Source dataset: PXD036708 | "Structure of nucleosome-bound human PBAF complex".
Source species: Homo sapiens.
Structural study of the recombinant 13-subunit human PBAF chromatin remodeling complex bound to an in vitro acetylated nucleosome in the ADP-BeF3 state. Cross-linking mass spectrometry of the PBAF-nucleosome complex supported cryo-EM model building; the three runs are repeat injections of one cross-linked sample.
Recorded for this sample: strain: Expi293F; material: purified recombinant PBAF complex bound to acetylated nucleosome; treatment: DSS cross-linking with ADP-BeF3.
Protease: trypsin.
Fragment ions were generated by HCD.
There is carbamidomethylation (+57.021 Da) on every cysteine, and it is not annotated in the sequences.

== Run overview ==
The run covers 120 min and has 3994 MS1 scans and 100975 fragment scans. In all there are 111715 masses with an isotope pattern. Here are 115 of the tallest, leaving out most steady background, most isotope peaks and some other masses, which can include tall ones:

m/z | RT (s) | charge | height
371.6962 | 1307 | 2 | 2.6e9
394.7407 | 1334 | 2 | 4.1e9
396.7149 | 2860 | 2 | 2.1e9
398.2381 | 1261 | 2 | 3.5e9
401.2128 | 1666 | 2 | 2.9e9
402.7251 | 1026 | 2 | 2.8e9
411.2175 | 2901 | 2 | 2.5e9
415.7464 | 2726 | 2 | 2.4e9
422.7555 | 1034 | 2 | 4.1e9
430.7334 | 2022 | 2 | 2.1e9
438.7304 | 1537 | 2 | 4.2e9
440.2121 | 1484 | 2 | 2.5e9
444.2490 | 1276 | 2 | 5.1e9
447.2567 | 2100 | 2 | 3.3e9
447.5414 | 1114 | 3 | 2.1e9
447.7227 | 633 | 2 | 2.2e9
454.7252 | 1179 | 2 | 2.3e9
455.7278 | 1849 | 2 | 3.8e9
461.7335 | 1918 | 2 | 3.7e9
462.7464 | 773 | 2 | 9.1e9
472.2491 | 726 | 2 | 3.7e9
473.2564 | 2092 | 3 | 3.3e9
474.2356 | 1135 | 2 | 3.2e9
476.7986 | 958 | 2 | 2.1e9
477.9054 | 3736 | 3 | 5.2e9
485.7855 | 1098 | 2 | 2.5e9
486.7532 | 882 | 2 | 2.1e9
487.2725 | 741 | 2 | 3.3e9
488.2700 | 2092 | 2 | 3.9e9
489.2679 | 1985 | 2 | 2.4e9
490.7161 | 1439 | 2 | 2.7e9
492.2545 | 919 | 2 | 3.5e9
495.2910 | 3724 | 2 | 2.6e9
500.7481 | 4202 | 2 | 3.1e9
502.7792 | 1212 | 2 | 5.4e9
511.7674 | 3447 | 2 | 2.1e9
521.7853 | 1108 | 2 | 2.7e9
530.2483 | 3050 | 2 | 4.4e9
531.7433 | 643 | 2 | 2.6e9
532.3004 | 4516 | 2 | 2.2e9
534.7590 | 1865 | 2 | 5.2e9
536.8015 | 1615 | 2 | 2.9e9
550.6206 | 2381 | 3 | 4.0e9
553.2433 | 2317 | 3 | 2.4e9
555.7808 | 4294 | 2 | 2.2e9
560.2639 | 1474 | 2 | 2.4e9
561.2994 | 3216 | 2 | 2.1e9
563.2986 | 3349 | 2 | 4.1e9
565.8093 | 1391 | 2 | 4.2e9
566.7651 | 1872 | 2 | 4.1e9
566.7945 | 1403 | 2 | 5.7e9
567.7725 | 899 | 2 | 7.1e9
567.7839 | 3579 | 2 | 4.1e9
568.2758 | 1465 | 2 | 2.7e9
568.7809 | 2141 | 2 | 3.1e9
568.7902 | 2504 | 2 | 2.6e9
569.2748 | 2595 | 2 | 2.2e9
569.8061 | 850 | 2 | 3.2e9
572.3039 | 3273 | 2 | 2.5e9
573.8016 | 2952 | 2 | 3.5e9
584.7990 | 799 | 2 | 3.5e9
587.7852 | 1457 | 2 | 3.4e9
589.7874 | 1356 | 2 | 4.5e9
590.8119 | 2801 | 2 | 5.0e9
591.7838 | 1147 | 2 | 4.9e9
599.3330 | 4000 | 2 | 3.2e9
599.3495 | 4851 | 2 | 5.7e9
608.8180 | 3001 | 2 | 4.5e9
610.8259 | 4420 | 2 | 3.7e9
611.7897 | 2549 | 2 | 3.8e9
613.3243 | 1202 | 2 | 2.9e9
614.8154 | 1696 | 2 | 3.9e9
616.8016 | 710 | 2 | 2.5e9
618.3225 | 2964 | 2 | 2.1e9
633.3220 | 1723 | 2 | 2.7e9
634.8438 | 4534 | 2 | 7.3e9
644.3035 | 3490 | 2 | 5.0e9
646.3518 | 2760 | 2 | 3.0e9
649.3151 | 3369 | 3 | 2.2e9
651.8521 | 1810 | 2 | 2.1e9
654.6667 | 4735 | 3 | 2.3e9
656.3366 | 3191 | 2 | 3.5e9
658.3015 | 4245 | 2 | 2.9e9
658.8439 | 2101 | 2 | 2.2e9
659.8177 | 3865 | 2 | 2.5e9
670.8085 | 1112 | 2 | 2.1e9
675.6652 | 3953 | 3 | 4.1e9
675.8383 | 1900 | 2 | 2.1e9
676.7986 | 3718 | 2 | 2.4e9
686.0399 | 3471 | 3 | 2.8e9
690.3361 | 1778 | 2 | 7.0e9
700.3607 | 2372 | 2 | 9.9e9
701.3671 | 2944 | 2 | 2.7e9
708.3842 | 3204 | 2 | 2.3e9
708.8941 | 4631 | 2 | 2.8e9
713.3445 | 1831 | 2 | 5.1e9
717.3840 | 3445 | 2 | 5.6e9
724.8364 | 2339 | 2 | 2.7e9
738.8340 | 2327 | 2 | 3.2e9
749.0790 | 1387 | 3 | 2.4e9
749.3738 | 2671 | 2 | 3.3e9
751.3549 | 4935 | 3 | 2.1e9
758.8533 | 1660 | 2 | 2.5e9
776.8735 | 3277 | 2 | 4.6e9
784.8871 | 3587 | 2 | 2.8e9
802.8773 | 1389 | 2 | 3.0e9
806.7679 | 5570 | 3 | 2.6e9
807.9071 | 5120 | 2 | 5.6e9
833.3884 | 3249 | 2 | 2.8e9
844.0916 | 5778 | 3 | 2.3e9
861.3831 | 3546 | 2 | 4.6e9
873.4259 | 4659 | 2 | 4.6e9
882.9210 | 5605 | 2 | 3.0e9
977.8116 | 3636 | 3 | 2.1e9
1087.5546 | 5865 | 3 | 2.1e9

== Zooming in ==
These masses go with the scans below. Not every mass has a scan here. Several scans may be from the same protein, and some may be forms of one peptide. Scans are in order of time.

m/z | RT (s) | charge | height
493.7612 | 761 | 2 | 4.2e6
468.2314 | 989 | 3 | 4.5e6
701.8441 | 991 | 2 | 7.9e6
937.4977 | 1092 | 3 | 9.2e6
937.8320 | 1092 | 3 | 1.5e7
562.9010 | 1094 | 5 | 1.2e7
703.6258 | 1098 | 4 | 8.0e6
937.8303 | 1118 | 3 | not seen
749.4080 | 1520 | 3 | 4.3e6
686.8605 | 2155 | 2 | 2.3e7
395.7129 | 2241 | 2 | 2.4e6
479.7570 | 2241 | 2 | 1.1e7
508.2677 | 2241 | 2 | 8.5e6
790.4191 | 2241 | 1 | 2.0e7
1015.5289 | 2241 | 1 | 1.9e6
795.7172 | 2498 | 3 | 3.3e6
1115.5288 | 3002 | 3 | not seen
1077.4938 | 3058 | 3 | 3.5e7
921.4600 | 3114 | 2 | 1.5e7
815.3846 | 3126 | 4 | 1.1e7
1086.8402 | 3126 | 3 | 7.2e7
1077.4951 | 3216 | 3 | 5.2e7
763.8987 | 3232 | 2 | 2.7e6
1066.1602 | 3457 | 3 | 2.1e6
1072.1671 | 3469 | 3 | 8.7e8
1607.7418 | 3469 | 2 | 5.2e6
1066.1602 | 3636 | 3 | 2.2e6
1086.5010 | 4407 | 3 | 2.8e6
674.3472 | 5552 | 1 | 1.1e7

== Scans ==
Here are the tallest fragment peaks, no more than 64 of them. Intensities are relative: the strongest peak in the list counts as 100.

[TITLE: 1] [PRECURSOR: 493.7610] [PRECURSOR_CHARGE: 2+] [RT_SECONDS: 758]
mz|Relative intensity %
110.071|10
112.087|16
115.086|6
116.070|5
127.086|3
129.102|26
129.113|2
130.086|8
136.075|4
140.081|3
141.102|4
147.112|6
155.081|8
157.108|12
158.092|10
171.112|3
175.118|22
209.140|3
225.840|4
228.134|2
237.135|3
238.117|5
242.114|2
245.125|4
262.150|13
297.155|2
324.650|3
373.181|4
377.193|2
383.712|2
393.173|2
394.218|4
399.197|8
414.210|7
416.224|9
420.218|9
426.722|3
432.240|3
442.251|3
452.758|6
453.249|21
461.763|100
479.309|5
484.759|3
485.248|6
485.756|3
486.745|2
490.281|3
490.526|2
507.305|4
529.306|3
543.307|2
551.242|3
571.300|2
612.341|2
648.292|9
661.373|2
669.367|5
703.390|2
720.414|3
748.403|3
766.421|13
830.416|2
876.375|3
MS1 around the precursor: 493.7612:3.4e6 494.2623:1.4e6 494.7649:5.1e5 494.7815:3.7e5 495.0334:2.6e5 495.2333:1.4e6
Peptide call: RPGM(+15.99)LPGSR (98%)
Source protein: SWI/SNF-related matrix-associated actin-dependent regulator of chromatin subfamily D member 1 (SMARCD1, Q96GM5)
Ions assigned:
112.087 → immonium R-NH3
129.113 → a(1)
157.108 → y(1)-H2O
158.092 → y(1)-NH3
175.118 → y(1)
237.135 → b(2)-NH3
245.125 → y(2)-NH3
262.150 → y(2)
394.218 → b(4)-CH4SO
399.197 → y(4)-NH3
416.224 → y(4)
461.763 → precursor-CH4SO^2
484.759 → precursor-H2O^2
485.248 → precursor-NH3^2
507.305 → b(5)-CH4SO
529.306 → y(5)
543.307 → a(5)
571.300 → b(5)
612.341 → y(6)-CH4SO
661.373 → b(7)-CH4SO
669.367 → y(7)-CH4SO
748.403 → b(8)-CH4SO
766.421 → y(8)-CH4SO
830.416 → y(8)

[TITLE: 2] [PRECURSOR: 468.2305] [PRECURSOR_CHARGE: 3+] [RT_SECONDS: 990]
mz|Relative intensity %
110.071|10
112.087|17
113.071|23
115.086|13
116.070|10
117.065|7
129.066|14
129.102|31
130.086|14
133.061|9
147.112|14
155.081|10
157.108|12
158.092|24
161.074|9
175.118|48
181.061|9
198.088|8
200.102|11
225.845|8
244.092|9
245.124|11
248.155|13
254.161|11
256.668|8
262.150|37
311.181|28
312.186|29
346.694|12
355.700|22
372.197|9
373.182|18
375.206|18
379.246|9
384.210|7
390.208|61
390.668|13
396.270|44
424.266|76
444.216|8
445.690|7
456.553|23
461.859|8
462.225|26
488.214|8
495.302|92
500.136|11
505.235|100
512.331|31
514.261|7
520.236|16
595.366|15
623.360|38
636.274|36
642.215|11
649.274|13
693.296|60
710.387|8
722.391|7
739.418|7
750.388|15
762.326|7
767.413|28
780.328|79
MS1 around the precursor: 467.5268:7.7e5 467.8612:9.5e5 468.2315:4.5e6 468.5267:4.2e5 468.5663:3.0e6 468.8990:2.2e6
Peptide call: RPGLAQSGMDQSR (99%)
Source protein: SWI/SNF-related matrix-associated actin-dependent regulator of chromatin subfamily D member 1 (SMARCD1, Q96GM5)
Ions assigned:
112.087 → immonium R-NH3
155.081 → internal PG
157.108 → y(1)-H2O
158.092 → y(1)-NH3
175.118 → y(1)
200.102 → internal AQ
244.092 → internal DQ
245.124 → y(2)-NH3
248.155 → b(5)^2
254.161 → b(2)
262.150 → y(2)
311.181 → b(3)
312.186 → b(6)^2
346.694 → b(7)-H2O^2
355.700 → b(7)^2
372.197 → y(3)-H2O
373.182 → y(3)-NH3
375.206 → b(8)-H2O^2
384.210 → b(8)^2
390.208 → y(3)
390.668 → y(7)^2
396.270 → a(4)
424.266 → b(4)
445.690 → y(8)-H2O^2
462.225 → precursor-H2O^3
488.214 → y(4)-NH3
495.302 → b(5)
505.235 → y(4)
595.366 → a(6)
623.360 → b(6)
636.274 → y(5)
693.296 → y(6)
710.387 → b(7)
739.418 → a(8)
750.388 → b(8)-NH3
767.413 → b(8)
780.328 → y(7)

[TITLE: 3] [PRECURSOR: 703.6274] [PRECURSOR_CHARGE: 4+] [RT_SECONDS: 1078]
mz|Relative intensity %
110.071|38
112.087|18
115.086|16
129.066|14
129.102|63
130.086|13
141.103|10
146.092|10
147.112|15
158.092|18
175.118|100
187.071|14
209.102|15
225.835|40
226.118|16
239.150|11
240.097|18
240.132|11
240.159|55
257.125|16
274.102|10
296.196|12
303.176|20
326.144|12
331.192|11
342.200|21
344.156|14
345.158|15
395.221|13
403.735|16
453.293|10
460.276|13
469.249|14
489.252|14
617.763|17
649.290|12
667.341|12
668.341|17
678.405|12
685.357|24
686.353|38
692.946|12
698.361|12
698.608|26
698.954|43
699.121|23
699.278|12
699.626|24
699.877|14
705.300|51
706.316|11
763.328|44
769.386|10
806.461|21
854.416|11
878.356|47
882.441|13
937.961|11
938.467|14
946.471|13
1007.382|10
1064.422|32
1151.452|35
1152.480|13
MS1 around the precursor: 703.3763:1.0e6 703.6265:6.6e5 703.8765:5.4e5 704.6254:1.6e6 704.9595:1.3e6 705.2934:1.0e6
Peptide call: KRPAPQQIQQVQQQAVQNRN(+0.98)HNAK via the M+1 peak (40%); KRPAPQQIQQVQQQAVQN(+0.98)RNHNAK via the M+1 peak (25%); KRPAPQQIQQVQQQAVQNRNHN(+0.98)AK via the M+1 peak (10%)
Source protein: SWI/SNF-related matrix-associated actin-dependent regulator of chromatin subfamily D member 1 (SMARCD1, Q96GM5), if the peptide is right
Ions assigned (first sequence):
110.071 → immonium H
112.087 → immonium R-NH3
129.102 → y(1)-H2O
130.086 → y(1)-NH3
147.112 → y(1)
331.192 → b(6)-NH3^2
395.221 → b(7)-NH3^2
403.735 → b(7)^2
453.293 → b(4)
460.276 → b(8)^2
469.249 → y(4)
678.405 → b(6)
699.121 → precursor-NH3^4
806.461 → b(7)
854.416 → y(7)
882.441 → y(15)^2
937.961 → y(16)-NH3^2
938.467 → y(16)-NH3^2 M+1
946.471 → y(16)^2

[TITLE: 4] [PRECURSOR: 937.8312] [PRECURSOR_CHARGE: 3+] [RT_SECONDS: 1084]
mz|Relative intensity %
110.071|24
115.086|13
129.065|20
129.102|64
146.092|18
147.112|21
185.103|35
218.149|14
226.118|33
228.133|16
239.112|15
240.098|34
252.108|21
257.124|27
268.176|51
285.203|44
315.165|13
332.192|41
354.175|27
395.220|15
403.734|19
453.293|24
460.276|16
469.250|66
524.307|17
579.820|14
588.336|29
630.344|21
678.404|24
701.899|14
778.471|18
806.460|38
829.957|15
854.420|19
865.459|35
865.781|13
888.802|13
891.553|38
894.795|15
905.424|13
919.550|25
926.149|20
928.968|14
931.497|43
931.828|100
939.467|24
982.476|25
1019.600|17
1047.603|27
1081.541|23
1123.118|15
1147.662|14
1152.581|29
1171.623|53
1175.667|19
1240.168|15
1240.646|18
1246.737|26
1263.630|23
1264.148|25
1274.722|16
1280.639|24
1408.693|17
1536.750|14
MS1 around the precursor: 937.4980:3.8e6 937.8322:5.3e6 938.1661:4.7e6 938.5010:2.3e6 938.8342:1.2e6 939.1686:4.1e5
Peptide call: KRPAPQQIQQVQQQAVQNRN(+0.98)HNAK via the M+1 peak (80%); KRPAPQQIQQVQQQAVQN(+0.98)RNHNAK via the M+1 peak (5%)
Source protein: SWI/SNF-related matrix-associated actin-dependent regulator of chromatin subfamily D member 1 (SMARCD1, Q96GM5)
Ions assigned (first sequence):
110.071 → immonium H
129.102 → y(1)-H2O
147.112 → y(1)
218.149 → y(2)
226.118 → internal PQ
228.133 → internal QV
252.108 → internal HN
257.124 → internal QQ
268.176 → b(2)-NH3
285.203 → b(2)
315.165 → y(3)-NH3
332.192 → y(3)
354.175 → internal PQQ
395.220 → b(7)-NH3^2
403.734 → b(7)^2
453.293 → b(4)
460.276 → b(8)^2
469.250 → y(4)
524.307 → b(9)^2
579.820 → b(10)-NH3^2
588.336 → b(10)^2
678.404 → b(6)
701.899 → b(12)^2
778.471 → a(7)
806.460 → b(7)
829.957 → b(14)^2
854.420 → y(7)
891.553 → a(8)
894.795 → y(23)^3
919.550 → b(8)
931.497 → precursor-H2O^3
931.828 → precursor-NH3^3
982.476 → y(8)
1047.603 → b(9)
1081.541 → y(9)
1147.662 → a(10)
1152.581 → y(10)
1171.623 → b(20)^2
1175.667 → b(10)
1246.737 → a(11)
1263.630 → y(22)^2
1274.722 → b(11)
1280.639 → y(11)
1408.693 → y(12)
1536.750 → y(13)

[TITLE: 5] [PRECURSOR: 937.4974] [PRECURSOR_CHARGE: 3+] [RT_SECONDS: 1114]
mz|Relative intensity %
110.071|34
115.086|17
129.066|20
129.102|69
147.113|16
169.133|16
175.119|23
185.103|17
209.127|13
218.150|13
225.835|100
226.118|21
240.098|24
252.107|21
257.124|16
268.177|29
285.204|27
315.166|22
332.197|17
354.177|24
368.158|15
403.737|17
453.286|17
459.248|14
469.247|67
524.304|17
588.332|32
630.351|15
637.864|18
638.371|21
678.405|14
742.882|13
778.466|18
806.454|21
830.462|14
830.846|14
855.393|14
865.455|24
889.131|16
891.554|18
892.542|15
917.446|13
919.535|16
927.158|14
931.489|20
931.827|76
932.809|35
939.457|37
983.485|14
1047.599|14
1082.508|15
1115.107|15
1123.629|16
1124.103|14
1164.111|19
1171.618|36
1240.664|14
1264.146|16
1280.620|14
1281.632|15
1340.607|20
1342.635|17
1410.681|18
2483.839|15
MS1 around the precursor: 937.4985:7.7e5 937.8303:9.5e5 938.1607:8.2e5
Peptide call: KRPAPQQIQQVQQQAVQNRN(+0.98)HNAK (70%); KRPAPQQIQQVQQQAVQN(+0.98)RNHNAK (10%); KRPAPQQIQQVQQQAVQ(+0.98)NRNHNAK (5%); KRPAPQQIQQVQQQ(+0.98)AVQNRNHNAK (5%)
Source protein: SWI/SNF-related matrix-associated actin-dependent regulator of chromatin subfamily D member 1 (SMARCD1, Q96GM5)
Ions assigned (first sequence):
110.071 → immonium H
129.102 → y(1)-H2O
147.113 → y(1)
218.150 → y(2)
268.177 → b(2)-NH3
285.204 → b(2)
315.166 → y(3)-NH3
332.197 → y(3)
354.177 → internal PQQ
403.737 → b(7)^2
453.286 → b(4)
469.247 → y(4)
524.304 → b(9)^2
588.332 → b(10)^2
637.864 → b(11)^2
638.371 → b(11)^2 M+1
678.405 → b(6)
778.466 → a(7)
806.454 → b(7)
865.455 → b(15)^2
919.535 → b(8)
931.489 → precursor-H2O^3
931.827 → precursor-NH3^3
1047.599 → b(9)
1171.618 → b(20)^2
1280.620 → y(11)
1281.632 → y(11) M+1

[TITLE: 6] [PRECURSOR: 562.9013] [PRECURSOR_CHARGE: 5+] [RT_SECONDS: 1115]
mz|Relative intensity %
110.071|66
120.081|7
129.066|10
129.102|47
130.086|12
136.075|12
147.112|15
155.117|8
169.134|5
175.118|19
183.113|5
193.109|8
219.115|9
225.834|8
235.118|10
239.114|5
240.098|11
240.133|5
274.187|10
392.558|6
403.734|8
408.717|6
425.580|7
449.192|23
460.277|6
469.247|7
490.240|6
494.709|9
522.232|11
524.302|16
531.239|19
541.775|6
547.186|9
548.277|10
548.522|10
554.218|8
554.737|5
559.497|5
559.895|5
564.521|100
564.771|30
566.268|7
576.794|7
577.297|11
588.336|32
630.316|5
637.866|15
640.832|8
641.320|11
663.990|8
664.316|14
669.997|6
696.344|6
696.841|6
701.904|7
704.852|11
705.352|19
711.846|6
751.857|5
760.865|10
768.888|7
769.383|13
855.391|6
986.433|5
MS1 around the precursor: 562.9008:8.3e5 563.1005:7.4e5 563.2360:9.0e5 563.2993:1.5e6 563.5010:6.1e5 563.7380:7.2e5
Peptide call: KRPAPQQIQQVQQQAVQNRN(+0.98)HNAK (40%); KRPAPQQIQQVQQQAVQN(+0.98)RNHNAK (25%); KRPAPQQIQQVQQQAVQNRNHN(+0.98)AK (15%); KRPAPQQIQQVQQQAVQ(+0.98)NRNHNAK (5%)
Source protein: SWI/SNF-related matrix-associated actin-dependent regulator of chromatin subfamily D member 1 (SMARCD1, Q96GM5)
Ions assigned (first sequence):
110.071 → immonium H
129.102 → y(1)-H2O
130.086 → y(1)-NH3
147.112 → y(1)
392.558 → b(10)^3
403.734 → b(7)^2
425.580 → b(11)^3
460.277 → b(8)^2
469.247 → y(4)
524.302 → b(9)^2
559.497 → precursor-NH3^5
576.794 → y(10)^2
588.336 → b(10)^2
637.866 → b(11)^2
640.832 → y(11)^2
696.344 → y(12)-NH3^2
696.841 → y(12)-NH3^2 M+1
701.904 → b(12)^2
704.852 → y(12)^2
768.888 → y(13)^2
769.383 → y(13)^2 M+1

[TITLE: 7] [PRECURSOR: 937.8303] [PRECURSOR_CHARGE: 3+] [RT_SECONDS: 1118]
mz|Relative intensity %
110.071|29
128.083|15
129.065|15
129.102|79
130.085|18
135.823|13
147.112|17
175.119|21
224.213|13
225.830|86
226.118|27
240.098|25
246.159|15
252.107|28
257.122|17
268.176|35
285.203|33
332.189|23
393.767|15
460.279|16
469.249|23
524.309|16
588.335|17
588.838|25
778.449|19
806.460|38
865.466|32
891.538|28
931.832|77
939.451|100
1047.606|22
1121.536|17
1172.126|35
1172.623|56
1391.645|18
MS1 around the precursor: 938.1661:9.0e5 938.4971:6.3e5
Peptide call: KRPAPQQIQQVQQQAVQNRN(+0.98)HNAK via the M+1 peak (50%); KRPAPQQIQQVQQQAVQN(+0.98)RNHNAK via the M+1 peak (20%); KRPAPQQIQQVQQQAVQ(+0.98)NRNHNAK via the M+1 peak (5%)
Source protein: SWI/SNF-related matrix-associated actin-dependent regulator of chromatin subfamily D member 1 (SMARCD1, Q96GM5), if the peptide is right
Ions assigned (first sequence):
110.071 → immonium H
129.102 → y(1)-H2O
130.085 → y(1)-NH3
147.112 → y(1)
268.176 → b(2)-NH3
285.203 → b(2)
332.189 → y(3)
460.279 → b(8)^2
469.249 → y(4)
524.309 → b(9)^2
588.335 → b(10)^2
588.838 → b(10)^2 M+1
806.460 → b(7)
865.466 → b(15)^2
931.832 → precursor-NH3^3
1047.606 → b(9)

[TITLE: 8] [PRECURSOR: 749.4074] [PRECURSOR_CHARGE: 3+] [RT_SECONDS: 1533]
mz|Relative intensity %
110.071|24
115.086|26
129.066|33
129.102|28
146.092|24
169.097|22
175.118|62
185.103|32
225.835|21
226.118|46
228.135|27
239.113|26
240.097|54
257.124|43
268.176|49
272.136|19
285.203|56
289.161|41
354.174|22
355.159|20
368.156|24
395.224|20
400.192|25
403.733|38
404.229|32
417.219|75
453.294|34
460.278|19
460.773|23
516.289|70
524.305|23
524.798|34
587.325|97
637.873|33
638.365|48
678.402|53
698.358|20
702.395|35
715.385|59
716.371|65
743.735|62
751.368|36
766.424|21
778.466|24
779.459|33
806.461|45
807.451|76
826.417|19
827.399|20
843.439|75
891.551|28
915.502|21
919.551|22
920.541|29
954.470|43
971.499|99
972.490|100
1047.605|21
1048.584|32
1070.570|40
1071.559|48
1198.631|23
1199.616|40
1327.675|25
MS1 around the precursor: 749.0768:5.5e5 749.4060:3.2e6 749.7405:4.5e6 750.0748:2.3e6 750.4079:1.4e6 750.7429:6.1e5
Peptide call: KRPAPQQIQQ(+0.98)VQQQAVQNR (45%); KRPAPQQIQ(+0.98)QVQQQAVQNR (35%); KRPAPQQIQQVQ(+0.98)QQAVQNR (15%)
Source protein: SWI/SNF-related matrix-associated actin-dependent regulator of chromatin subfamily D member 1 (SMARCD1, Q96GM5)
Ions assigned (first sequence):
169.097 → internal PA
175.118 → y(1)
226.118 → internal PQ
228.135 → internal VQ
257.124 → internal QQ
268.176 → b(2)-NH3
272.136 → y(2)-NH3
285.203 → b(2)
289.161 → y(2)
354.174 → internal PQQ
395.224 → b(7)-NH3^2
400.192 → y(3)-NH3
403.733 → b(7)^2
417.219 → y(3)
453.294 → b(4)
460.278 → b(8)^2
516.289 → y(4)
524.305 → b(9)^2
587.325 → y(5)
638.365 → b(11)^2
678.402 → b(6)
698.358 → y(6)-NH3
702.395 → b(12)^2
715.385 → y(6)
743.735 → precursor-NH3^3
766.424 → b(13)^2
778.466 → a(7)
806.461 → b(7)
826.417 → y(7)-NH3
843.439 → y(7)
891.551 → a(8)
915.502 → b(16)^2
919.551 → b(8)
954.470 → y(8)-NH3
971.499 → y(8)
1047.605 → b(9)
1070.570 → y(9)
1199.616 → y(10)
1327.675 → y(11)

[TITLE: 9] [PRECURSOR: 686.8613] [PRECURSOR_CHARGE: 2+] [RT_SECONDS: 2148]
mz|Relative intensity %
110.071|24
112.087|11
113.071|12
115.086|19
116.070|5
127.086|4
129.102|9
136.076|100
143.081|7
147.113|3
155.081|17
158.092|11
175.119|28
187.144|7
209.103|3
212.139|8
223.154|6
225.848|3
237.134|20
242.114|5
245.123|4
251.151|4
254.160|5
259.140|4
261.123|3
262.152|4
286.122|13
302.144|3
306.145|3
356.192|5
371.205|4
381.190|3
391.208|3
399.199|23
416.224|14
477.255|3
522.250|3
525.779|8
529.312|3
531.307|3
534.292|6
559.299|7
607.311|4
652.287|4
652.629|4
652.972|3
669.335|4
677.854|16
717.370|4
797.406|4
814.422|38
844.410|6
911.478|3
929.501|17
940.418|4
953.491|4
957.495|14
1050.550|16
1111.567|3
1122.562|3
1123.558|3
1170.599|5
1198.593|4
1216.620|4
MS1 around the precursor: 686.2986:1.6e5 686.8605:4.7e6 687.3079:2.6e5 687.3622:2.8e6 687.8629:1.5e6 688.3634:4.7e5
Compared with scan 1, this peptide measures about 386.20 Da heavier. Recurring here: scan 1's y(1), y(2), y(4) and y(5). Moved by the same mass: that scan's b(5) to 957.495 (b(9) here).
Peptide call: AAYPRPGMLPGSR (99%)
Source protein: SWI/SNF-related matrix-associated actin-dependent regulator of chromatin subfamily D member 1 (SMARCD1, Q96GM5)
Ions assigned:
112.087 → immonium R-NH3
115.086 → a(2)
127.086 → internal PG-CO
136.076 → immonium Y
143.081 → b(2)
155.081 → internal PG
158.092 → y(1)-NH3
175.119 → y(1)
242.114 → internal PGS
245.123 → y(2)-NH3
254.160 → internal PR
261.123 → internal YP
262.152 → y(2)
286.122 → internal PGM
302.144 → y(3)-NH3
306.145 → b(3)
399.199 → y(4)-NH3
416.224 → y(4)
477.255 → y(9)-NH3^2
525.779 → y(10)-NH3^2
529.312 → y(5)
534.292 → y(10)^2
559.299 → b(5)
607.311 → y(11)-NH3^2
677.854 → precursor-H2O^2
717.370 → y(7)
814.422 → y(8)
844.410 → b(8)
929.501 → a(9)
953.491 → y(9)-NH3
957.495 → b(9)
1050.550 → y(10)-NH3
1111.567 → b(11)
1170.599 → a(12)
1198.593 → b(12)

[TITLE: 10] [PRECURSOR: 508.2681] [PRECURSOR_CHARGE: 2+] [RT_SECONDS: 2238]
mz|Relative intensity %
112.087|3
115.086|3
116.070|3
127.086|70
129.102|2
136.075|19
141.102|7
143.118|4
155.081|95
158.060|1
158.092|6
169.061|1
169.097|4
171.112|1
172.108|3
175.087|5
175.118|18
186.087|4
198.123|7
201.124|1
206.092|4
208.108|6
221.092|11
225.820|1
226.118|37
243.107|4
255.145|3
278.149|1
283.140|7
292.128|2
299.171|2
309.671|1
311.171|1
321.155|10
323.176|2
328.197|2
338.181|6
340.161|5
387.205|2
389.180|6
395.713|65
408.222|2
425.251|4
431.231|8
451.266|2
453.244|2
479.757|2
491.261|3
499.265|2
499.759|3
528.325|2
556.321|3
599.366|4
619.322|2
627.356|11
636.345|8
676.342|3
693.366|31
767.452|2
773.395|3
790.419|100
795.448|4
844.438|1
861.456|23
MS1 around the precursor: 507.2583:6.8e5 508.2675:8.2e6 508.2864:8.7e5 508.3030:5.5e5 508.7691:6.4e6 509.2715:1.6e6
Peptide call: GPAPGQGLYR (99%)
Source protein: SWI/SNF-related matrix-associated actin-dependent regulator of chromatin subfamily D member 1 (SMARCD1, Q96GM5)
Ions assigned:
112.087 → immonium R-NH3
127.086 → a(2)
136.075 → immonium Y
141.102 → internal PA-CO
143.118 → internal GL-CO
155.081 → b(2)
158.092 → y(1)-NH3
169.097 → internal PA
171.112 → internal GL
175.118 → y(1)
186.087 → internal GQ
198.123 → a(3)
208.108 → b(3)-H2O
226.118 → b(3)
243.107 → internal GQG
283.140 → internal PGQ
299.171 → internal QGL
321.155 → y(2)-NH3
338.181 → y(2)
340.161 → internal PGQG
395.713 → y(7)^2
431.231 → y(8)^2
451.266 → y(3)
453.244 → internal PGQGL
479.757 → y(9)^2
491.261 → y(4)-NH3
499.265 → precursor-H2O^2
499.759 → precursor-NH3^2
619.322 → y(5)-NH3
636.345 → y(5)
676.342 → y(6)-NH3
693.366 → y(6)
773.395 → y(7)-NH3
790.419 → y(7)
844.438 → y(8)-NH3
861.456 → y(8)

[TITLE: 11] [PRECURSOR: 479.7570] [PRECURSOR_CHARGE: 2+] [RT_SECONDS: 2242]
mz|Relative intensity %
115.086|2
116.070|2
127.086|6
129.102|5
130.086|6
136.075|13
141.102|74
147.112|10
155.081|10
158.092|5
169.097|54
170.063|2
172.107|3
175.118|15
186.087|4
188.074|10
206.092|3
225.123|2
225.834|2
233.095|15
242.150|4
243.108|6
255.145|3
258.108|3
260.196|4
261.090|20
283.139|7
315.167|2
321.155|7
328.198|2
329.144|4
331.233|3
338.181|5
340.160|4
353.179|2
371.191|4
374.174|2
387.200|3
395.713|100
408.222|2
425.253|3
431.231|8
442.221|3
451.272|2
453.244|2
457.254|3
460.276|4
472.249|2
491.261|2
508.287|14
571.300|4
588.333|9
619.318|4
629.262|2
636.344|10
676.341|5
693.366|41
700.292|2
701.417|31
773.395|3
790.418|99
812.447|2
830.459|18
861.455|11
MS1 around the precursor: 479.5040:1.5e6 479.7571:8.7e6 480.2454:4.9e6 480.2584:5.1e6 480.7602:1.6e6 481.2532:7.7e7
Compared with scan 10, this peptide measures about 57.02 Da lighter. The two peak together, so the shorter may have broken off the longer in the ion source. Shared peaks include that scan's y(1), y(2), y(5), y(6), y(7), y(7)^2, y(8) and y(8)^2. Moved by the same mass: that scan's b(3) to 169.097 (b(2) here).
Peptide call: PAPGQGLYR (99%)
Source protein: SWI/SNF-related matrix-associated actin-dependent regulator of chromatin subfamily D member 1 (SMARCD1, Q96GM5)
Ions assigned:
127.086 → internal PG-CO
136.075 → immonium Y
141.102 → a(2)
155.081 → internal PG
158.092 → y(1)-NH3
169.097 → b(2)
175.118 → y(1)
186.087 → internal GQ
243.108 → internal GQG
283.139 → internal PGQ
321.155 → y(2)-NH3
338.181 → y(2)
340.160 → internal PGQG
387.200 → y(7)-NH3^2
395.713 → y(7)^2
431.231 → y(8)^2
453.244 → internal PGQGL
491.261 → y(4)-NH3
508.287 → y(4)
619.318 → y(5)-NH3
636.344 → y(5)
676.341 → y(6)-NH3
693.366 → y(6)
773.395 → y(7)-NH3
790.418 → y(7)
861.455 → y(8)

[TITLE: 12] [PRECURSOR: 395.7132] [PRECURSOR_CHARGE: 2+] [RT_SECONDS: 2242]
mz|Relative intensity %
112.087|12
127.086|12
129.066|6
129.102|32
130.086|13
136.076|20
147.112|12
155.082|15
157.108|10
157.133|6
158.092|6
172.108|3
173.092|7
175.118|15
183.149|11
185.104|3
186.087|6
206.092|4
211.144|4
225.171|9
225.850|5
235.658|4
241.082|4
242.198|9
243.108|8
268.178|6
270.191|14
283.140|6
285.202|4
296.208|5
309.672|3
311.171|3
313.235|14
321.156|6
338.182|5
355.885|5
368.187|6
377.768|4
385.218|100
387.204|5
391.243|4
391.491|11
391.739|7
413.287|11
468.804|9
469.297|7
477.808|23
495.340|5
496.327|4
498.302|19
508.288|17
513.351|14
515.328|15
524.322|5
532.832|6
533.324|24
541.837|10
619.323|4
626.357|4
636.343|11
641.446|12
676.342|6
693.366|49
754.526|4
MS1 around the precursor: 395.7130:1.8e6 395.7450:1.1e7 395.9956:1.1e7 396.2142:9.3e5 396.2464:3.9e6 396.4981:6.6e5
Against scan 11, the neutral mass is about 168.09 Da lighter. The two peak together, so the shorter may have broken off the longer in the ion source. Shared peaks include scan 11's y(1), y(2), y(4), y(5) and y(6).
Peptide call: PGQGLYR (98%)
Source protein: SWI/SNF-related matrix-associated actin-dependent regulator of chromatin subfamily D member 1 (SMARCD1, Q96GM5)
Ions assigned:
112.087 → immonium R-NH3
127.086 → a(2)
136.076 → immonium Y
155.082 → b(2)
157.108 → y(1)-H2O
158.092 → y(1)-NH3
175.118 → y(1)
243.108 → internal GQG
283.140 → b(3)
321.156 → y(2)-NH3
338.182 → y(2)
387.204 → precursor-NH3^2
508.288 → y(4)
619.323 → y(5)-NH3
636.343 → y(5)
676.342 → y(6)-NH3
693.366 → y(6)

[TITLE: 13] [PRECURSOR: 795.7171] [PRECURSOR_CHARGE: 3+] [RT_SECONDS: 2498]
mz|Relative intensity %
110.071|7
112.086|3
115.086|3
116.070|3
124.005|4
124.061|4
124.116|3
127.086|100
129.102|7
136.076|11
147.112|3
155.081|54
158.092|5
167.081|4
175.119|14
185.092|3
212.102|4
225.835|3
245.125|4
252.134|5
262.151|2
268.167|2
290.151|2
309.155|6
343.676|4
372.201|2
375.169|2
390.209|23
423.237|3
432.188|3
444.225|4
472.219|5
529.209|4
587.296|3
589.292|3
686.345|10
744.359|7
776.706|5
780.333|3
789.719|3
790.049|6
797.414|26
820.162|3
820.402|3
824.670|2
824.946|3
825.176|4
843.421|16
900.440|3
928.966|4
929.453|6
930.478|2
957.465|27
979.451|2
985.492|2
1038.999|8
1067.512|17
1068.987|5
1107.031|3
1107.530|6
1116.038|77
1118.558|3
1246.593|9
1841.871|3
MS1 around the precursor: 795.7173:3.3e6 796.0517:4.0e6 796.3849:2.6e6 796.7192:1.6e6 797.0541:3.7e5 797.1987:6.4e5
Compared with scan 2, the neutral mass is about 982.46 Da heavier. Recurring here: that scan's y(1), y(2), y(3) and y(7).
Peptide call: GPPGYGGNPSVRPGLAQSGMDQSR (99%)
Source protein: SWI/SNF-related matrix-associated actin-dependent regulator of chromatin subfamily D member 1 (SMARCD1, Q96GM5)
Ions assigned:
112.086 → immonium R-NH3
127.086 → a(2)
136.076 → immonium Y
155.081 → b(2)
158.092 → y(1)-NH3
167.081 → internal PS-H2O
175.119 → y(1)
185.092 → internal PS
212.102 → internal NP
245.125 → y(2)-NH3
252.134 → b(3)
262.151 → y(2)
268.167 → internal PGL
309.155 → b(4)
372.201 → y(3)-H2O
375.169 → internal PGYG
390.209 → y(3)
432.188 → internal PGYGG
444.225 → a(5)
472.219 → b(5)
744.359 → y(22)^3
776.706 → y(23)^3
780.333 → y(7)
789.719 → precursor-H2O^3
790.049 → precursor-NH3^3
843.421 → y(16)^2
900.440 → y(17)^2
928.966 → y(18)^2
957.465 → y(19)^2
1038.999 → y(20)^2
1067.512 → y(21)^2
1107.031 → y(22)-H2O^2
1107.530 → y(22)-NH3^2
1116.038 → y(22)^2
1246.593 → y(12)

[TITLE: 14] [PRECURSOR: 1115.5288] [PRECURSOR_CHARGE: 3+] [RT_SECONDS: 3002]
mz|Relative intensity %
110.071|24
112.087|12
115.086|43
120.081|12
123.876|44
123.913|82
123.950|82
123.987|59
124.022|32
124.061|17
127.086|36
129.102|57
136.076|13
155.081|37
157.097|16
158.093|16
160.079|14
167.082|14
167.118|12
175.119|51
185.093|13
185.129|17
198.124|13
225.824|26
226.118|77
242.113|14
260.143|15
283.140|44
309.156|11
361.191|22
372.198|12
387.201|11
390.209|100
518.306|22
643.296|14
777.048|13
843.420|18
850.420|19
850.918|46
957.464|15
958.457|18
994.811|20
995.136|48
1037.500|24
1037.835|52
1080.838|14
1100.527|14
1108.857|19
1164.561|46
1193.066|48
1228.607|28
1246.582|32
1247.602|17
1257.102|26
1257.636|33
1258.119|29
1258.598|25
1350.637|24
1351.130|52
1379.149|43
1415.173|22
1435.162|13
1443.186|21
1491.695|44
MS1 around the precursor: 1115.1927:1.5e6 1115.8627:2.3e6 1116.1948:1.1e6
Peptide call: MTPQGPSMGPPGYGGNPSVRPGLAQSGMDQSRK via the M+2 peak (60%)
Source protein: SWI/SNF-related matrix-associated actin-dependent regulator of chromatin subfamily D member 1 (SMARCD1, Q96GM5), if the peptide is right
Ions assigned:
112.087 → immonium R-NH3
129.102 → y(1)-H2O
136.076 → immonium Y
518.306 → y(4)
850.420 → y(16)-NH3^2
850.918 → y(16)-NH3^2 M+1
1037.500 → y(31)^3
1037.835 → y(31)^3 M+1
1108.857 → precursor-H2O^3
1228.607 → y(24)^2
1257.102 → y(25)^2
1443.186 → y(29)^2

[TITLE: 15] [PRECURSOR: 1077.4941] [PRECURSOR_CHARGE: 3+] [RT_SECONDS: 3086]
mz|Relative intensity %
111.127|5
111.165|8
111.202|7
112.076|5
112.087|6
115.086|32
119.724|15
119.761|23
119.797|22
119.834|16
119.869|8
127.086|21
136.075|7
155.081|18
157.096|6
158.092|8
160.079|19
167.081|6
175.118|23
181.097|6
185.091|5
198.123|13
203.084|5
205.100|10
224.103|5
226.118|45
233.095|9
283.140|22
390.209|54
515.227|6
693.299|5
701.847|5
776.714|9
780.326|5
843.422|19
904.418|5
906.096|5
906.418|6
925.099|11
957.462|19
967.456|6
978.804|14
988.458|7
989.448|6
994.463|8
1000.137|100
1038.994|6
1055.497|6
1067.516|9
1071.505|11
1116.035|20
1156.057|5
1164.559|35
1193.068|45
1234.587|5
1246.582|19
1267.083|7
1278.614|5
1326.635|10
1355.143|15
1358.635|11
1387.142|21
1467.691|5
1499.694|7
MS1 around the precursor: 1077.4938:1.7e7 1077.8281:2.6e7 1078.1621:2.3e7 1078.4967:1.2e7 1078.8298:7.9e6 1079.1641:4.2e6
Compared with scan 13, the neutral mass is about 845.33 Da heavier. Recurring here: that scan's y(3), y(7), y(12), y(16)^2, y(19)^2, y(20)^2, y(21)^2 and y(22)^2.
Peptide call: MTPQGPSM(+15.99)GPPGYGGNPSVRPGLAQSGMDQSR (99%)
Source protein: SWI/SNF-related matrix-associated actin-dependent regulator of chromatin subfamily D member 1 (SMARCD1, Q96GM5)
Ions assigned:
112.087 → immonium R-NH3
136.075 → immonium Y
158.092 → y(1)-NH3
175.118 → y(1)
205.100 → a(2)
233.095 → b(2)
283.140 → internal PQG
390.209 → y(3)
515.227 → b(5)
693.299 → y(6)
701.847 → y(13)^2
780.326 → y(7)
843.422 → y(16)^2
957.462 → y(19)^2
1000.137 → y(30)^3
1038.994 → y(20)^2
1067.516 → y(21)^2
1116.035 → y(22)^2
1164.559 → y(23)^2
1193.068 → y(24)^2
1246.582 → y(12)
1326.635 → y(27)-CH4SO^2
1355.143 → y(28)-CH4SO^2
1358.635 → y(27)^2
1387.142 → y(28)^2
1467.691 → y(30)-CH4SO^2
1499.694 → y(30)^2

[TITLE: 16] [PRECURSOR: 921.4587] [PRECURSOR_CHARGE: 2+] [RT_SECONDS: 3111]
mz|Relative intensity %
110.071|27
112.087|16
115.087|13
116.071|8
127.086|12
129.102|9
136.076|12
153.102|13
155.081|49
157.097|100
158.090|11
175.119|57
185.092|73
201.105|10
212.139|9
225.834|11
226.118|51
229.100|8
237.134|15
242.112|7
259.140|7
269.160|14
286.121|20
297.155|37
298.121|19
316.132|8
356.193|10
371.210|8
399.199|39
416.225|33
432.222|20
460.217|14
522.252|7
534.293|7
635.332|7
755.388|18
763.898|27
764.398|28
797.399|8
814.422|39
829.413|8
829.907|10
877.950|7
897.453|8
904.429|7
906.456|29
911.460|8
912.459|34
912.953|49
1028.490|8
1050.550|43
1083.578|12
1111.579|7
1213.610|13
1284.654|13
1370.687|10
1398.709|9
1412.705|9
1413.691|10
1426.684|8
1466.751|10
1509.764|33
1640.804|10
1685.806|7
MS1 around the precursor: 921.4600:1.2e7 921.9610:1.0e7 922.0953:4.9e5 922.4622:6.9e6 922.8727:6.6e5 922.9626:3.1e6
Against scan 9, the neutral mass is about 469.19 Da heavier. The peaks in common include that scan's y(1), y(4), y(8) and y(10)^2. Moved by the same mass: that scan's b(5) to 1028.490 (b(10) here), b(9) to 1426.684 (b(14) here).
Peptide call: SPMPGAAYPRPGMLPGSR (90%)
Source protein: SWI/SNF-related matrix-associated actin-dependent regulator of chromatin subfamily D member 1 (SMARCD1, Q96GM5)
Ions assigned:
112.087 → immonium R-NH3
127.086 → internal PG-CO
136.076 → immonium Y
155.081 → internal PG
157.097 → a(2)
158.090 → y(1)-NH3
175.119 → y(1)
185.092 → b(2)
201.105 → internal PM-CO
226.118 → internal PGA
229.100 → internal PM
242.112 → internal PGS
286.121 → internal MPG
297.155 → internal PGAA
298.121 → b(3)-H2O
316.132 → b(3)
399.199 → y(4)-NH3
416.225 → y(4)
460.217 → internal PGAAY
534.293 → y(10)^2
755.388 → y(15)-NH3^2
763.898 → y(15)^2
764.398 → y(15)^2 M+1
797.399 → y(8)-NH3
814.422 → y(8)
829.413 → y(16)^2
829.907 → y(16)^2 M+1
877.950 → y(17)^2
912.459 → precursor-H2O^2
912.953 → precursor-NH3^2
1028.490 → b(10)
1050.550 → y(10)-NH3
1213.610 → y(11)-NH3
1284.654 → y(12)-NH3
1412.705 → y(14)-NH3
1426.684 → b(14)
1509.764 → y(15)-NH3
1640.804 → y(16)-NH3

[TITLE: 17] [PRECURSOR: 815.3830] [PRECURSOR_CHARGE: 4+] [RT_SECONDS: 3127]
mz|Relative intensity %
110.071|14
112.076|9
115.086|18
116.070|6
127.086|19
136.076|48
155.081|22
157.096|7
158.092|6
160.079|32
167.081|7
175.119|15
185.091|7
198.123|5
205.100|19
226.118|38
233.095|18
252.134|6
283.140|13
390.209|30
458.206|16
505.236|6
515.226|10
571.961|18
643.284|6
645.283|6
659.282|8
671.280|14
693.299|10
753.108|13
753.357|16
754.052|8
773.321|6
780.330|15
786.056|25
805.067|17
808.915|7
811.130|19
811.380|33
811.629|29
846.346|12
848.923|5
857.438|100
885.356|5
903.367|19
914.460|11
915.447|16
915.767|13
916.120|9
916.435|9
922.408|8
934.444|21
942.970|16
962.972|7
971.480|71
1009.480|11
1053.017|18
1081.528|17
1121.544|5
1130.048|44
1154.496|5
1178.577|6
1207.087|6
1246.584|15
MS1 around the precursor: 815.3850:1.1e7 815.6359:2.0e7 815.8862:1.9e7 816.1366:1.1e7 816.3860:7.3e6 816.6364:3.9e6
Against scan 15, this peptide measures about 28.04 Da heavier. Shared peaks include scan 15's b(2), b(5), y(1), y(3), y(6), y(7) and y(12). Moved by the same mass, divided by the ion's charge: that scan's y(16)^2 to 857.438, y(19)^2 to 971.480, y(20)^2 to 1053.017, y(21)^2 to 1081.528, y(22)^2 to 1130.048.
Peptide call: MTPQGPSM(+15.99)GPPGYGGNPSVR(+28.03)PGLAQSGMDQSR (85%)
Source protein: SWI/SNF-related matrix-associated actin-dependent regulator of chromatin subfamily D member 1 (SMARCD1, Q96GM5)
Ions assigned:
127.086 → internal GP-CO
136.076 → immonium Y
155.081 → internal GP
157.096 → internal PS-CO
158.092 → y(1)-NH3
167.081 → internal PS-H2O
175.119 → y(1)
185.091 → internal PS
198.123 → internal PQ-CO
205.100 → a(2)
226.118 → internal PQ
233.095 → b(2)
252.134 → internal GPP
283.140 → internal PQG
390.209 → y(3)
458.206 → b(4)
505.236 → y(4)
515.226 → b(5)
571.961 → y(16)^3
693.299 → y(6)
780.330 → y(7)
786.056 → y(23)^3
805.067 → y(24)^3
808.915 → y(15)^2
811.130 → precursor-NH3^4
811.380 → precursor-NH3^4 M+1
811.629 → precursor-NH3^4 M+2
846.346 → b(8)
848.923 → y(16)-NH3^2
857.438 → y(16)^2
885.356 → b(9)-H2O
903.367 → b(9)
914.460 → y(17)^2
934.444 → y(28)^3
942.970 → y(18)^2
962.972 → y(19)-NH3^2
971.480 → y(19)^2
1009.480 → y(30)^3
1053.017 → y(20)^2
1081.528 → y(21)^2
1121.544 → y(22)-NH3^2
1130.048 → y(22)^2
1154.496 → b(12)
1178.577 → y(23)^2
1207.087 → y(24)^2
1246.584 → y(12)

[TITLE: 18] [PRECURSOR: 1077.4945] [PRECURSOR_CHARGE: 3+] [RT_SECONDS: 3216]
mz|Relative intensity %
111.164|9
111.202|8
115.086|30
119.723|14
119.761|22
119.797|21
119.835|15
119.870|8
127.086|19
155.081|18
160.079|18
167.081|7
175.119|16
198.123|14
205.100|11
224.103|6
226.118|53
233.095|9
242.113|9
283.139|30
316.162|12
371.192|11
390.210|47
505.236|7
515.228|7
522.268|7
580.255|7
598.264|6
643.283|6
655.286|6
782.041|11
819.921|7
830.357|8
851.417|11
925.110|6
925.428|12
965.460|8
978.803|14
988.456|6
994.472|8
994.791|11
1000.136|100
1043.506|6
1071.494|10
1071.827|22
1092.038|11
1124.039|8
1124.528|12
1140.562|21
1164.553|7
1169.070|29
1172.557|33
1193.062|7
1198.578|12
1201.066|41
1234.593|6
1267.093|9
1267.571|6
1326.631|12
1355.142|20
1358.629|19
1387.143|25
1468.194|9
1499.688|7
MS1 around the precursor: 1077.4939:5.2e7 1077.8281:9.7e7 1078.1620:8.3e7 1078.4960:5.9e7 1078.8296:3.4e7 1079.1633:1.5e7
Same precursor as scan 15, but 2 min later. A modification may sit on another residue here, which would move the fragments between the two sites. Shared peaks include scan 15's b(2), b(5), y(1), y(3), y(27)^2, y(28)^2, y(30)^2 and y(30)^3.
Peptide call: MTPQGPSMGPPGYGGNPSVRPGLAQSGM(+15.99)DQSR (90%)
Source protein: SWI/SNF-related matrix-associated actin-dependent regulator of chromatin subfamily D member 1 (SMARCD1, Q96GM5)
Ions assigned:
175.119 → y(1)
205.100 → a(2)
224.103 → internal GPS-H2O
233.095 → b(2)
242.113 → internal GPS
283.139 → internal PQG
390.210 → y(3)
505.236 → y(4)
515.228 → b(5)
598.264 → internal PQGPSM
830.357 → b(8)
851.417 → y(16)^2
965.460 → y(19)^2
1000.136 → y(30)^3
1071.494 → precursor-H2O^3
1071.827 → precursor-NH3^3
1092.038 → y(22)-CH4SO^2
1124.039 → y(22)^2
1140.562 → y(23)-CH4SO^2
1169.070 → y(24)-CH4SO^2
1172.557 → y(23)^2
1198.578 → y(12)-CH4SO
1201.066 → y(24)^2
1326.631 → y(27)-CH4SO^2
1355.142 → y(28)-CH4SO^2
1358.629 → y(27)^2
1387.143 → y(28)^2
1499.688 → y(30)^2

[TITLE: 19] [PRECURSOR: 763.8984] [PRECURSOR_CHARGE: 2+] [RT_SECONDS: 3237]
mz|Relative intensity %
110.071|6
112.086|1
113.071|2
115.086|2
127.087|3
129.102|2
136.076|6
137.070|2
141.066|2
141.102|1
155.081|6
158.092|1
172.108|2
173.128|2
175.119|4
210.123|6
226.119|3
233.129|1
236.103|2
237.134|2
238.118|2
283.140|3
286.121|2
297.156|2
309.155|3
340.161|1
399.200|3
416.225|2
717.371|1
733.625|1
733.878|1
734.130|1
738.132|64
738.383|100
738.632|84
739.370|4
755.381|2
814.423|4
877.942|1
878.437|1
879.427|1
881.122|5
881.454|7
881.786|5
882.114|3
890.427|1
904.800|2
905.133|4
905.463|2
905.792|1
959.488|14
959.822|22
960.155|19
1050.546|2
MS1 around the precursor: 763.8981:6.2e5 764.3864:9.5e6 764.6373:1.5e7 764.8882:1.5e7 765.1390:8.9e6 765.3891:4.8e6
Compared with scan 9, the neutral mass is about 154.07 Da heavier. The peaks in common include that scan's y(1), y(4), y(7) and y(8). Shifted by that mass: that scan's b(2) to 297.156 (b(4) here).
Peptide call: PGAAYPRPGMLPGSR (90%)
Source protein: SWI/SNF-related matrix-associated actin-dependent regulator of chromatin subfamily D member 1 (SMARCD1, Q96GM5)
Ions assigned:
112.086 → immonium R-NH3
127.087 → a(2)
136.076 → immonium Y
137.070 → b(2)-H2O
155.081 → b(2)
158.092 → y(1)-NH3
175.119 → y(1)
226.119 → b(3)
297.156 → b(4)
399.200 → y(4)-NH3
416.225 → y(4)
717.371 → y(7)
755.381 → precursor-NH3^2
814.423 → y(8)
1050.546 → y(10)-NH3

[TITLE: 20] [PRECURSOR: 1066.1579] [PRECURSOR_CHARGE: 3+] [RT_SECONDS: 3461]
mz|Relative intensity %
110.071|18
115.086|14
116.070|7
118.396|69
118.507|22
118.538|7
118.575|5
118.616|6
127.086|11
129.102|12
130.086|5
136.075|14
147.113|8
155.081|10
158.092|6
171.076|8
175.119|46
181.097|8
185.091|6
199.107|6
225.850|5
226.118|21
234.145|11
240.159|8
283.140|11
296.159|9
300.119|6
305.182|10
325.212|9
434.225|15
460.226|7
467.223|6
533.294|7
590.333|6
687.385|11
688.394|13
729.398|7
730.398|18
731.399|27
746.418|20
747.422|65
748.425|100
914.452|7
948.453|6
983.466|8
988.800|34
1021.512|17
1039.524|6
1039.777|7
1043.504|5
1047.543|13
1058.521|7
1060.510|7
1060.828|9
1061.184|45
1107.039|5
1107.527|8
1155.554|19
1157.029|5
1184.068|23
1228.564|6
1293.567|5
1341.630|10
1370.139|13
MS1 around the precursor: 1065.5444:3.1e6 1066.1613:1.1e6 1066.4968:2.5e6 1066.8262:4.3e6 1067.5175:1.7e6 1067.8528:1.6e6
Peptide call: MTPQGPSMGPPGYGGNPSVRPGLAQSGMD(-18.01)QSR (15%); MTPQGPSMGPPGYGGNPSVRPGLAQSGMDQS(-18.01)R (10%); MTPQGPSMGPPGYGGNPSVRPGLAQS(-18.01)GMDQSR (10%)
Source protein: SWI/SNF-related matrix-associated actin-dependent regulator of chromatin subfamily D member 1 (SMARCD1, Q96GM5), if the peptide is right
Ions assigned (first sequence):
136.075 → immonium Y
158.092 → y(1)-NH3
175.119 → y(1)
948.453 → y(19)^2
988.800 → y(30)^3
1107.039 → y(22)^2
1155.554 → y(23)^2
1184.068 → y(24)^2
1228.564 → y(12)
1341.630 → y(27)^2
1370.139 → y(28)^2

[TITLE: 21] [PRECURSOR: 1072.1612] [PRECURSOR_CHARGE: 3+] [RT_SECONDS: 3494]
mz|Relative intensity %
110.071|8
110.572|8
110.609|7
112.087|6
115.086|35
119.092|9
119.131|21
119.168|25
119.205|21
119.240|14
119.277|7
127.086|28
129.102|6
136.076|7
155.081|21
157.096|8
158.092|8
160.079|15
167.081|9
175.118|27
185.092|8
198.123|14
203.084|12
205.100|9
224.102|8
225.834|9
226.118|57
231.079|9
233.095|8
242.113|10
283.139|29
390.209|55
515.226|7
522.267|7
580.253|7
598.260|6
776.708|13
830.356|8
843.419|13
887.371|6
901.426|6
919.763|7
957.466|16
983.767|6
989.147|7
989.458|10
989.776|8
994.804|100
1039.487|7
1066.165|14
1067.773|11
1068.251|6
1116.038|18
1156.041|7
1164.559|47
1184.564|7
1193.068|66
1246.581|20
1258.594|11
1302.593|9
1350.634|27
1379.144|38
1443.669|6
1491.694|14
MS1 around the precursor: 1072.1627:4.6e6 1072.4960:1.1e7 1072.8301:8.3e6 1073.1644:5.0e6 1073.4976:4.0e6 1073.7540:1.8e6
Relative to scan 15, the neutral mass is about 16.00 Da lighter. Recurring here: scan 15's y(1), y(3), y(12), y(16)^2, y(19)^2, y(22)^2, y(23)^2 and y(24)^2. Moved by the same mass, divided by the ion's charge: scan 15's y(27)^2 to 1350.634, y(28)^2 to 1379.144, y(30)^2 to 1491.694, y(30)^3 to 994.804.
Peptide call: MTPQGPSMGPPGYGGNPSVRPGLAQSGMDQSR (90%)
Source protein: SWI/SNF-related matrix-associated actin-dependent regulator of chromatin subfamily D member 1 (SMARCD1, Q96GM5)
Ions assigned:
112.087 → immonium R-NH3
127.086 → internal GP-CO
136.076 → immonium Y
155.081 → internal GP
157.096 → internal PS-CO
158.092 → y(1)-NH3
167.081 → internal PS-H2O
175.118 → y(1)
185.092 → internal PS
198.123 → internal PQ-CO
205.100 → a(2)
224.102 → internal GPS-H2O
226.118 → internal PQ
233.095 → b(2)
242.113 → internal GPS
283.139 → internal PQG
390.209 → y(3)
515.226 → b(5)
598.260 → internal PQGPSM
830.356 → b(8)
843.419 → y(16)^2
887.371 → b(9)
957.466 → y(19)^2
994.804 → y(30)^3
1066.165 → precursor-H2O^3
1116.038 → y(22)^2
1156.041 → y(23)-NH3^2
1164.559 → y(23)^2
1184.564 → y(24)-NH3^2
1193.068 → y(24)^2
1246.581 → y(12)
1258.594 → y(25)^2
1350.634 → y(27)^2
1379.144 → y(28)^2
1491.694 → y(30)^2

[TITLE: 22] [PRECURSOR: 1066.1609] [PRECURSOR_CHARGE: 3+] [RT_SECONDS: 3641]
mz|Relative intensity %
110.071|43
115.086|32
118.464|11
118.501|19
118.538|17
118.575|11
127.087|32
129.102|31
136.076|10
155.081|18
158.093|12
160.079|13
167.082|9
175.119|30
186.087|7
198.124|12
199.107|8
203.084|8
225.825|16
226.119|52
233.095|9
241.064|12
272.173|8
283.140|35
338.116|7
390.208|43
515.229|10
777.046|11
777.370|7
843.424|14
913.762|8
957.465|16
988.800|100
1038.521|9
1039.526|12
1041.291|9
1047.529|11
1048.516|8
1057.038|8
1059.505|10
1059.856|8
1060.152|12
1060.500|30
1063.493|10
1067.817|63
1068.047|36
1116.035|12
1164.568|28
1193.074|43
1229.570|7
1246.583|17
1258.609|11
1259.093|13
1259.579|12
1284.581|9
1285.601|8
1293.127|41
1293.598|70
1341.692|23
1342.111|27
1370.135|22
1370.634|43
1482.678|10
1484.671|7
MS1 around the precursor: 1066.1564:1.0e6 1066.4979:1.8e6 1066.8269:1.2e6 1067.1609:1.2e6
Peptide call: MTPQGPS(-18.01)MGPPGYGGNPSVRPGLAQSGMDQSR (40%)
Source protein: SWI/SNF-related matrix-associated actin-dependent regulator of chromatin subfamily D member 1 (SMARCD1, Q96GM5), if the peptide is right
Ions assigned:
136.076 → immonium Y
158.093 → y(1)-NH3
175.119 → y(1)
233.095 → b(2)
283.140 → internal PQG
390.208 → y(3)
515.229 → b(5)
843.424 → y(16)^2
957.465 → y(19)^2
988.800 → y(30)^3
1060.152 → precursor-H2O^3
1060.500 → precursor-NH3^3
1116.035 → y(22)^2
1164.568 → y(23)^2
1193.074 → y(24)^2
1229.570 → y(12)-NH3
1246.583 → y(12)
1284.581 → y(26)-NH3^2
1370.135 → y(28)^2
1370.634 → y(28)^2 M+1
1482.678 → y(30)^2

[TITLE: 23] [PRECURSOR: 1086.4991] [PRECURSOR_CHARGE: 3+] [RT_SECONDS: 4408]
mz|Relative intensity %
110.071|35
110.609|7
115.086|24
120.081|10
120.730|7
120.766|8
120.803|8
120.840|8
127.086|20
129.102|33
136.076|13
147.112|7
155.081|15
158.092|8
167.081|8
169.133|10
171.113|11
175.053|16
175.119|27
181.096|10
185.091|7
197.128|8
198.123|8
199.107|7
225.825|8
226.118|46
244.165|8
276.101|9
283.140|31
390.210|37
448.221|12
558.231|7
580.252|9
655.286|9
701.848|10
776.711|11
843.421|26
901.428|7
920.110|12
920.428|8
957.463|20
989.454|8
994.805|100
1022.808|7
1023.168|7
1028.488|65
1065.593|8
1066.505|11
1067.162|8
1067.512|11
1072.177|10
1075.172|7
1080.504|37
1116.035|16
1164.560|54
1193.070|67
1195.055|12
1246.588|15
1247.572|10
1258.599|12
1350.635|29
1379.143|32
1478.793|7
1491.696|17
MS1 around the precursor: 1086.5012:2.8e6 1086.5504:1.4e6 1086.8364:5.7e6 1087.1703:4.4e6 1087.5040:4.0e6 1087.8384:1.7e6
Compared with scan 21, this peptide measures about 43.01 Da heavier. Shared peaks include that scan's y(22)^2, y(23)^2, y(24)^2, y(25)^2, y(27)^2, y(28)^2, y(30)^2 and y(30)^3. Shifted by that mass: scan 21's b(2) to 276.101, b(5) to 558.231.
Peptide call: (+43.01)-MTPQGPSMGPPGYGGNPSVRPGLAQSGMDQSR (85%)
Source protein: SWI/SNF-related matrix-associated actin-dependent regulator of chromatin subfamily D member 1 (SMARCD1, Q96GM5)
Ions assigned:
127.086 → internal GP-CO
136.076 → immonium Y
155.081 → internal GP
158.092 → y(1)-NH3
167.081 → internal PS-H2O
171.113 → internal GL
175.053 → b(1)
175.119 → y(1)
181.096 → internal TP-H2O
185.091 → internal PS
198.123 → internal PQ-CO
199.107 → internal TP
226.118 → internal PQ
276.101 → b(2)
283.140 → internal PQG
390.210 → y(3)
558.231 → b(5)
655.286 → b(6)
701.848 → y(13)^2
843.421 → y(16)^2
957.463 → y(19)^2
994.805 → y(30)^3
1028.488 → y(31)^3
1067.512 → y(21)^2
1080.504 → precursor-H2O^3
1116.035 → y(22)^2
1164.560 → y(23)^2
1193.070 → y(24)^2
1246.588 → y(12)
1258.599 → y(25)^2
1350.635 → y(27)^2
1379.143 → y(28)^2
1491.696 → y(30)^2

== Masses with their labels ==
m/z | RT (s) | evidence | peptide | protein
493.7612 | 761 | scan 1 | RPGM(+15.99)LPGSR | SMARCD1
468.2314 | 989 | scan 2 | RPGLAQSGMDQSR | SMARCD1
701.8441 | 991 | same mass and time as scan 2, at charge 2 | RPGLAQSGMDQSR | SMARCD1
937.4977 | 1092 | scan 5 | KRPAPQQIQQVQQQAVQNRN(+0.98)HNAK (site uncertain) | SMARCD1
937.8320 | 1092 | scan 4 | KRPAPQQIQQVQQQAVQNRN(+0.98)HNAK via the M+1 peak (uncertain) | SMARCD1
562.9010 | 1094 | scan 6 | KRPAPQQIQQVQQQAVQNRN(+0.98)HNAK (site uncertain) | SMARCD1
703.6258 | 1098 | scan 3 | KRPAPQQIQQVQQQAVQNRN(+0.98)HNAK via the M+1 peak (only a guess) | SMARCD1, if the peptide is right
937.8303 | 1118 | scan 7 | KRPAPQQIQQVQQQAVQNRN(+0.98)HNAK via the M+1 peak (only a guess) | SMARCD1, if the peptide is right
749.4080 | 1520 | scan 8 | KRPAPQQIQQ(+0.98)VQQQAVQNR (site uncertain) | SMARCD1
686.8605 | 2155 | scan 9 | AAYPRPGMLPGSR | SMARCD1
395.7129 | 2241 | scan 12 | PGQGLYR | SMARCD1
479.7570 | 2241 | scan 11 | PAPGQGLYR | SMARCD1
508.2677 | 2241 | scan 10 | GPAPGQGLYR | SMARCD1
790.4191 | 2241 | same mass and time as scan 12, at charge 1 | PGQGLYR | SMARCD1
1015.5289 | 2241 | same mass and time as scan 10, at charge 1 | GPAPGQGLYR | SMARCD1
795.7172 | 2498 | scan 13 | GPPGYGGNPSVRPGLAQSGMDQSR | SMARCD1
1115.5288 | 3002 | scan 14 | MTPQGPSMGPPGYGGNPSVRPGLAQSGMDQSRK via the M+2 peak (uncertain) | SMARCD1, if the peptide is right
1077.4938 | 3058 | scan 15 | MTPQGPSM(+15.99)GPPGYGGNPSVRPGLAQSGMDQSR | SMARCD1
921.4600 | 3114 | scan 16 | SPMPGAAYPRPGMLPGSR | SMARCD1
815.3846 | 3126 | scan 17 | MTPQGPSM(+15.99)GPPGYGGNPSVR(+28.03)PGLAQSGMDQSR | SMARCD1
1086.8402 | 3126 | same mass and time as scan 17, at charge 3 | MTPQGPSM(+15.99)GPPGYGGNPSVR(+28.03)PGLAQSGMDQSR | SMARCD1
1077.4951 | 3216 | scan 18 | MTPQGPSMGPPGYGGNPSVRPGLAQSGM(+15.99)DQSR | SMARCD1
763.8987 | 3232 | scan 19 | PGAAYPRPGMLPGSR | SMARCD1
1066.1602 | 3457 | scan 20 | MTPQGPSMGPPGYGGNPSVRPGLAQSGMD(-18.01)QSR (only a guess) | SMARCD1, if the peptide is right
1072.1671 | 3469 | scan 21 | MTPQGPSMGPPGYGGNPSVRPGLAQSGMDQSR | SMARCD1
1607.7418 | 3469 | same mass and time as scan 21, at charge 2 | MTPQGPSMGPPGYGGNPSVRPGLAQSGMDQSR | SMARCD1
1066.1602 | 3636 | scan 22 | MTPQGPS(-18.01)MGPPGYGGNPSVRPGLAQSGMDQSR (only a guess) | SMARCD1, if the peptide is right
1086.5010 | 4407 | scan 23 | (+43.01)-MTPQGPSMGPPGYGGNPSVRPGLAQSGMDQSR | SMARCD1
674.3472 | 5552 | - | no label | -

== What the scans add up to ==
- Scans 1, 2, 4, 5, 6, 8, 9, 10, 11, 12, 13, 15, 16, 17, 18, 19, 21 and 23: 12 peptides of SWI/SNF-related matrix-associated actin-dependent regulator of chromatin subfamily D member 1 (SMARCD1, Q96GM5). These scans cover residues 41-124 of its 515 residues. Scans 3, 7, 14, 20 and 22 may belong here too.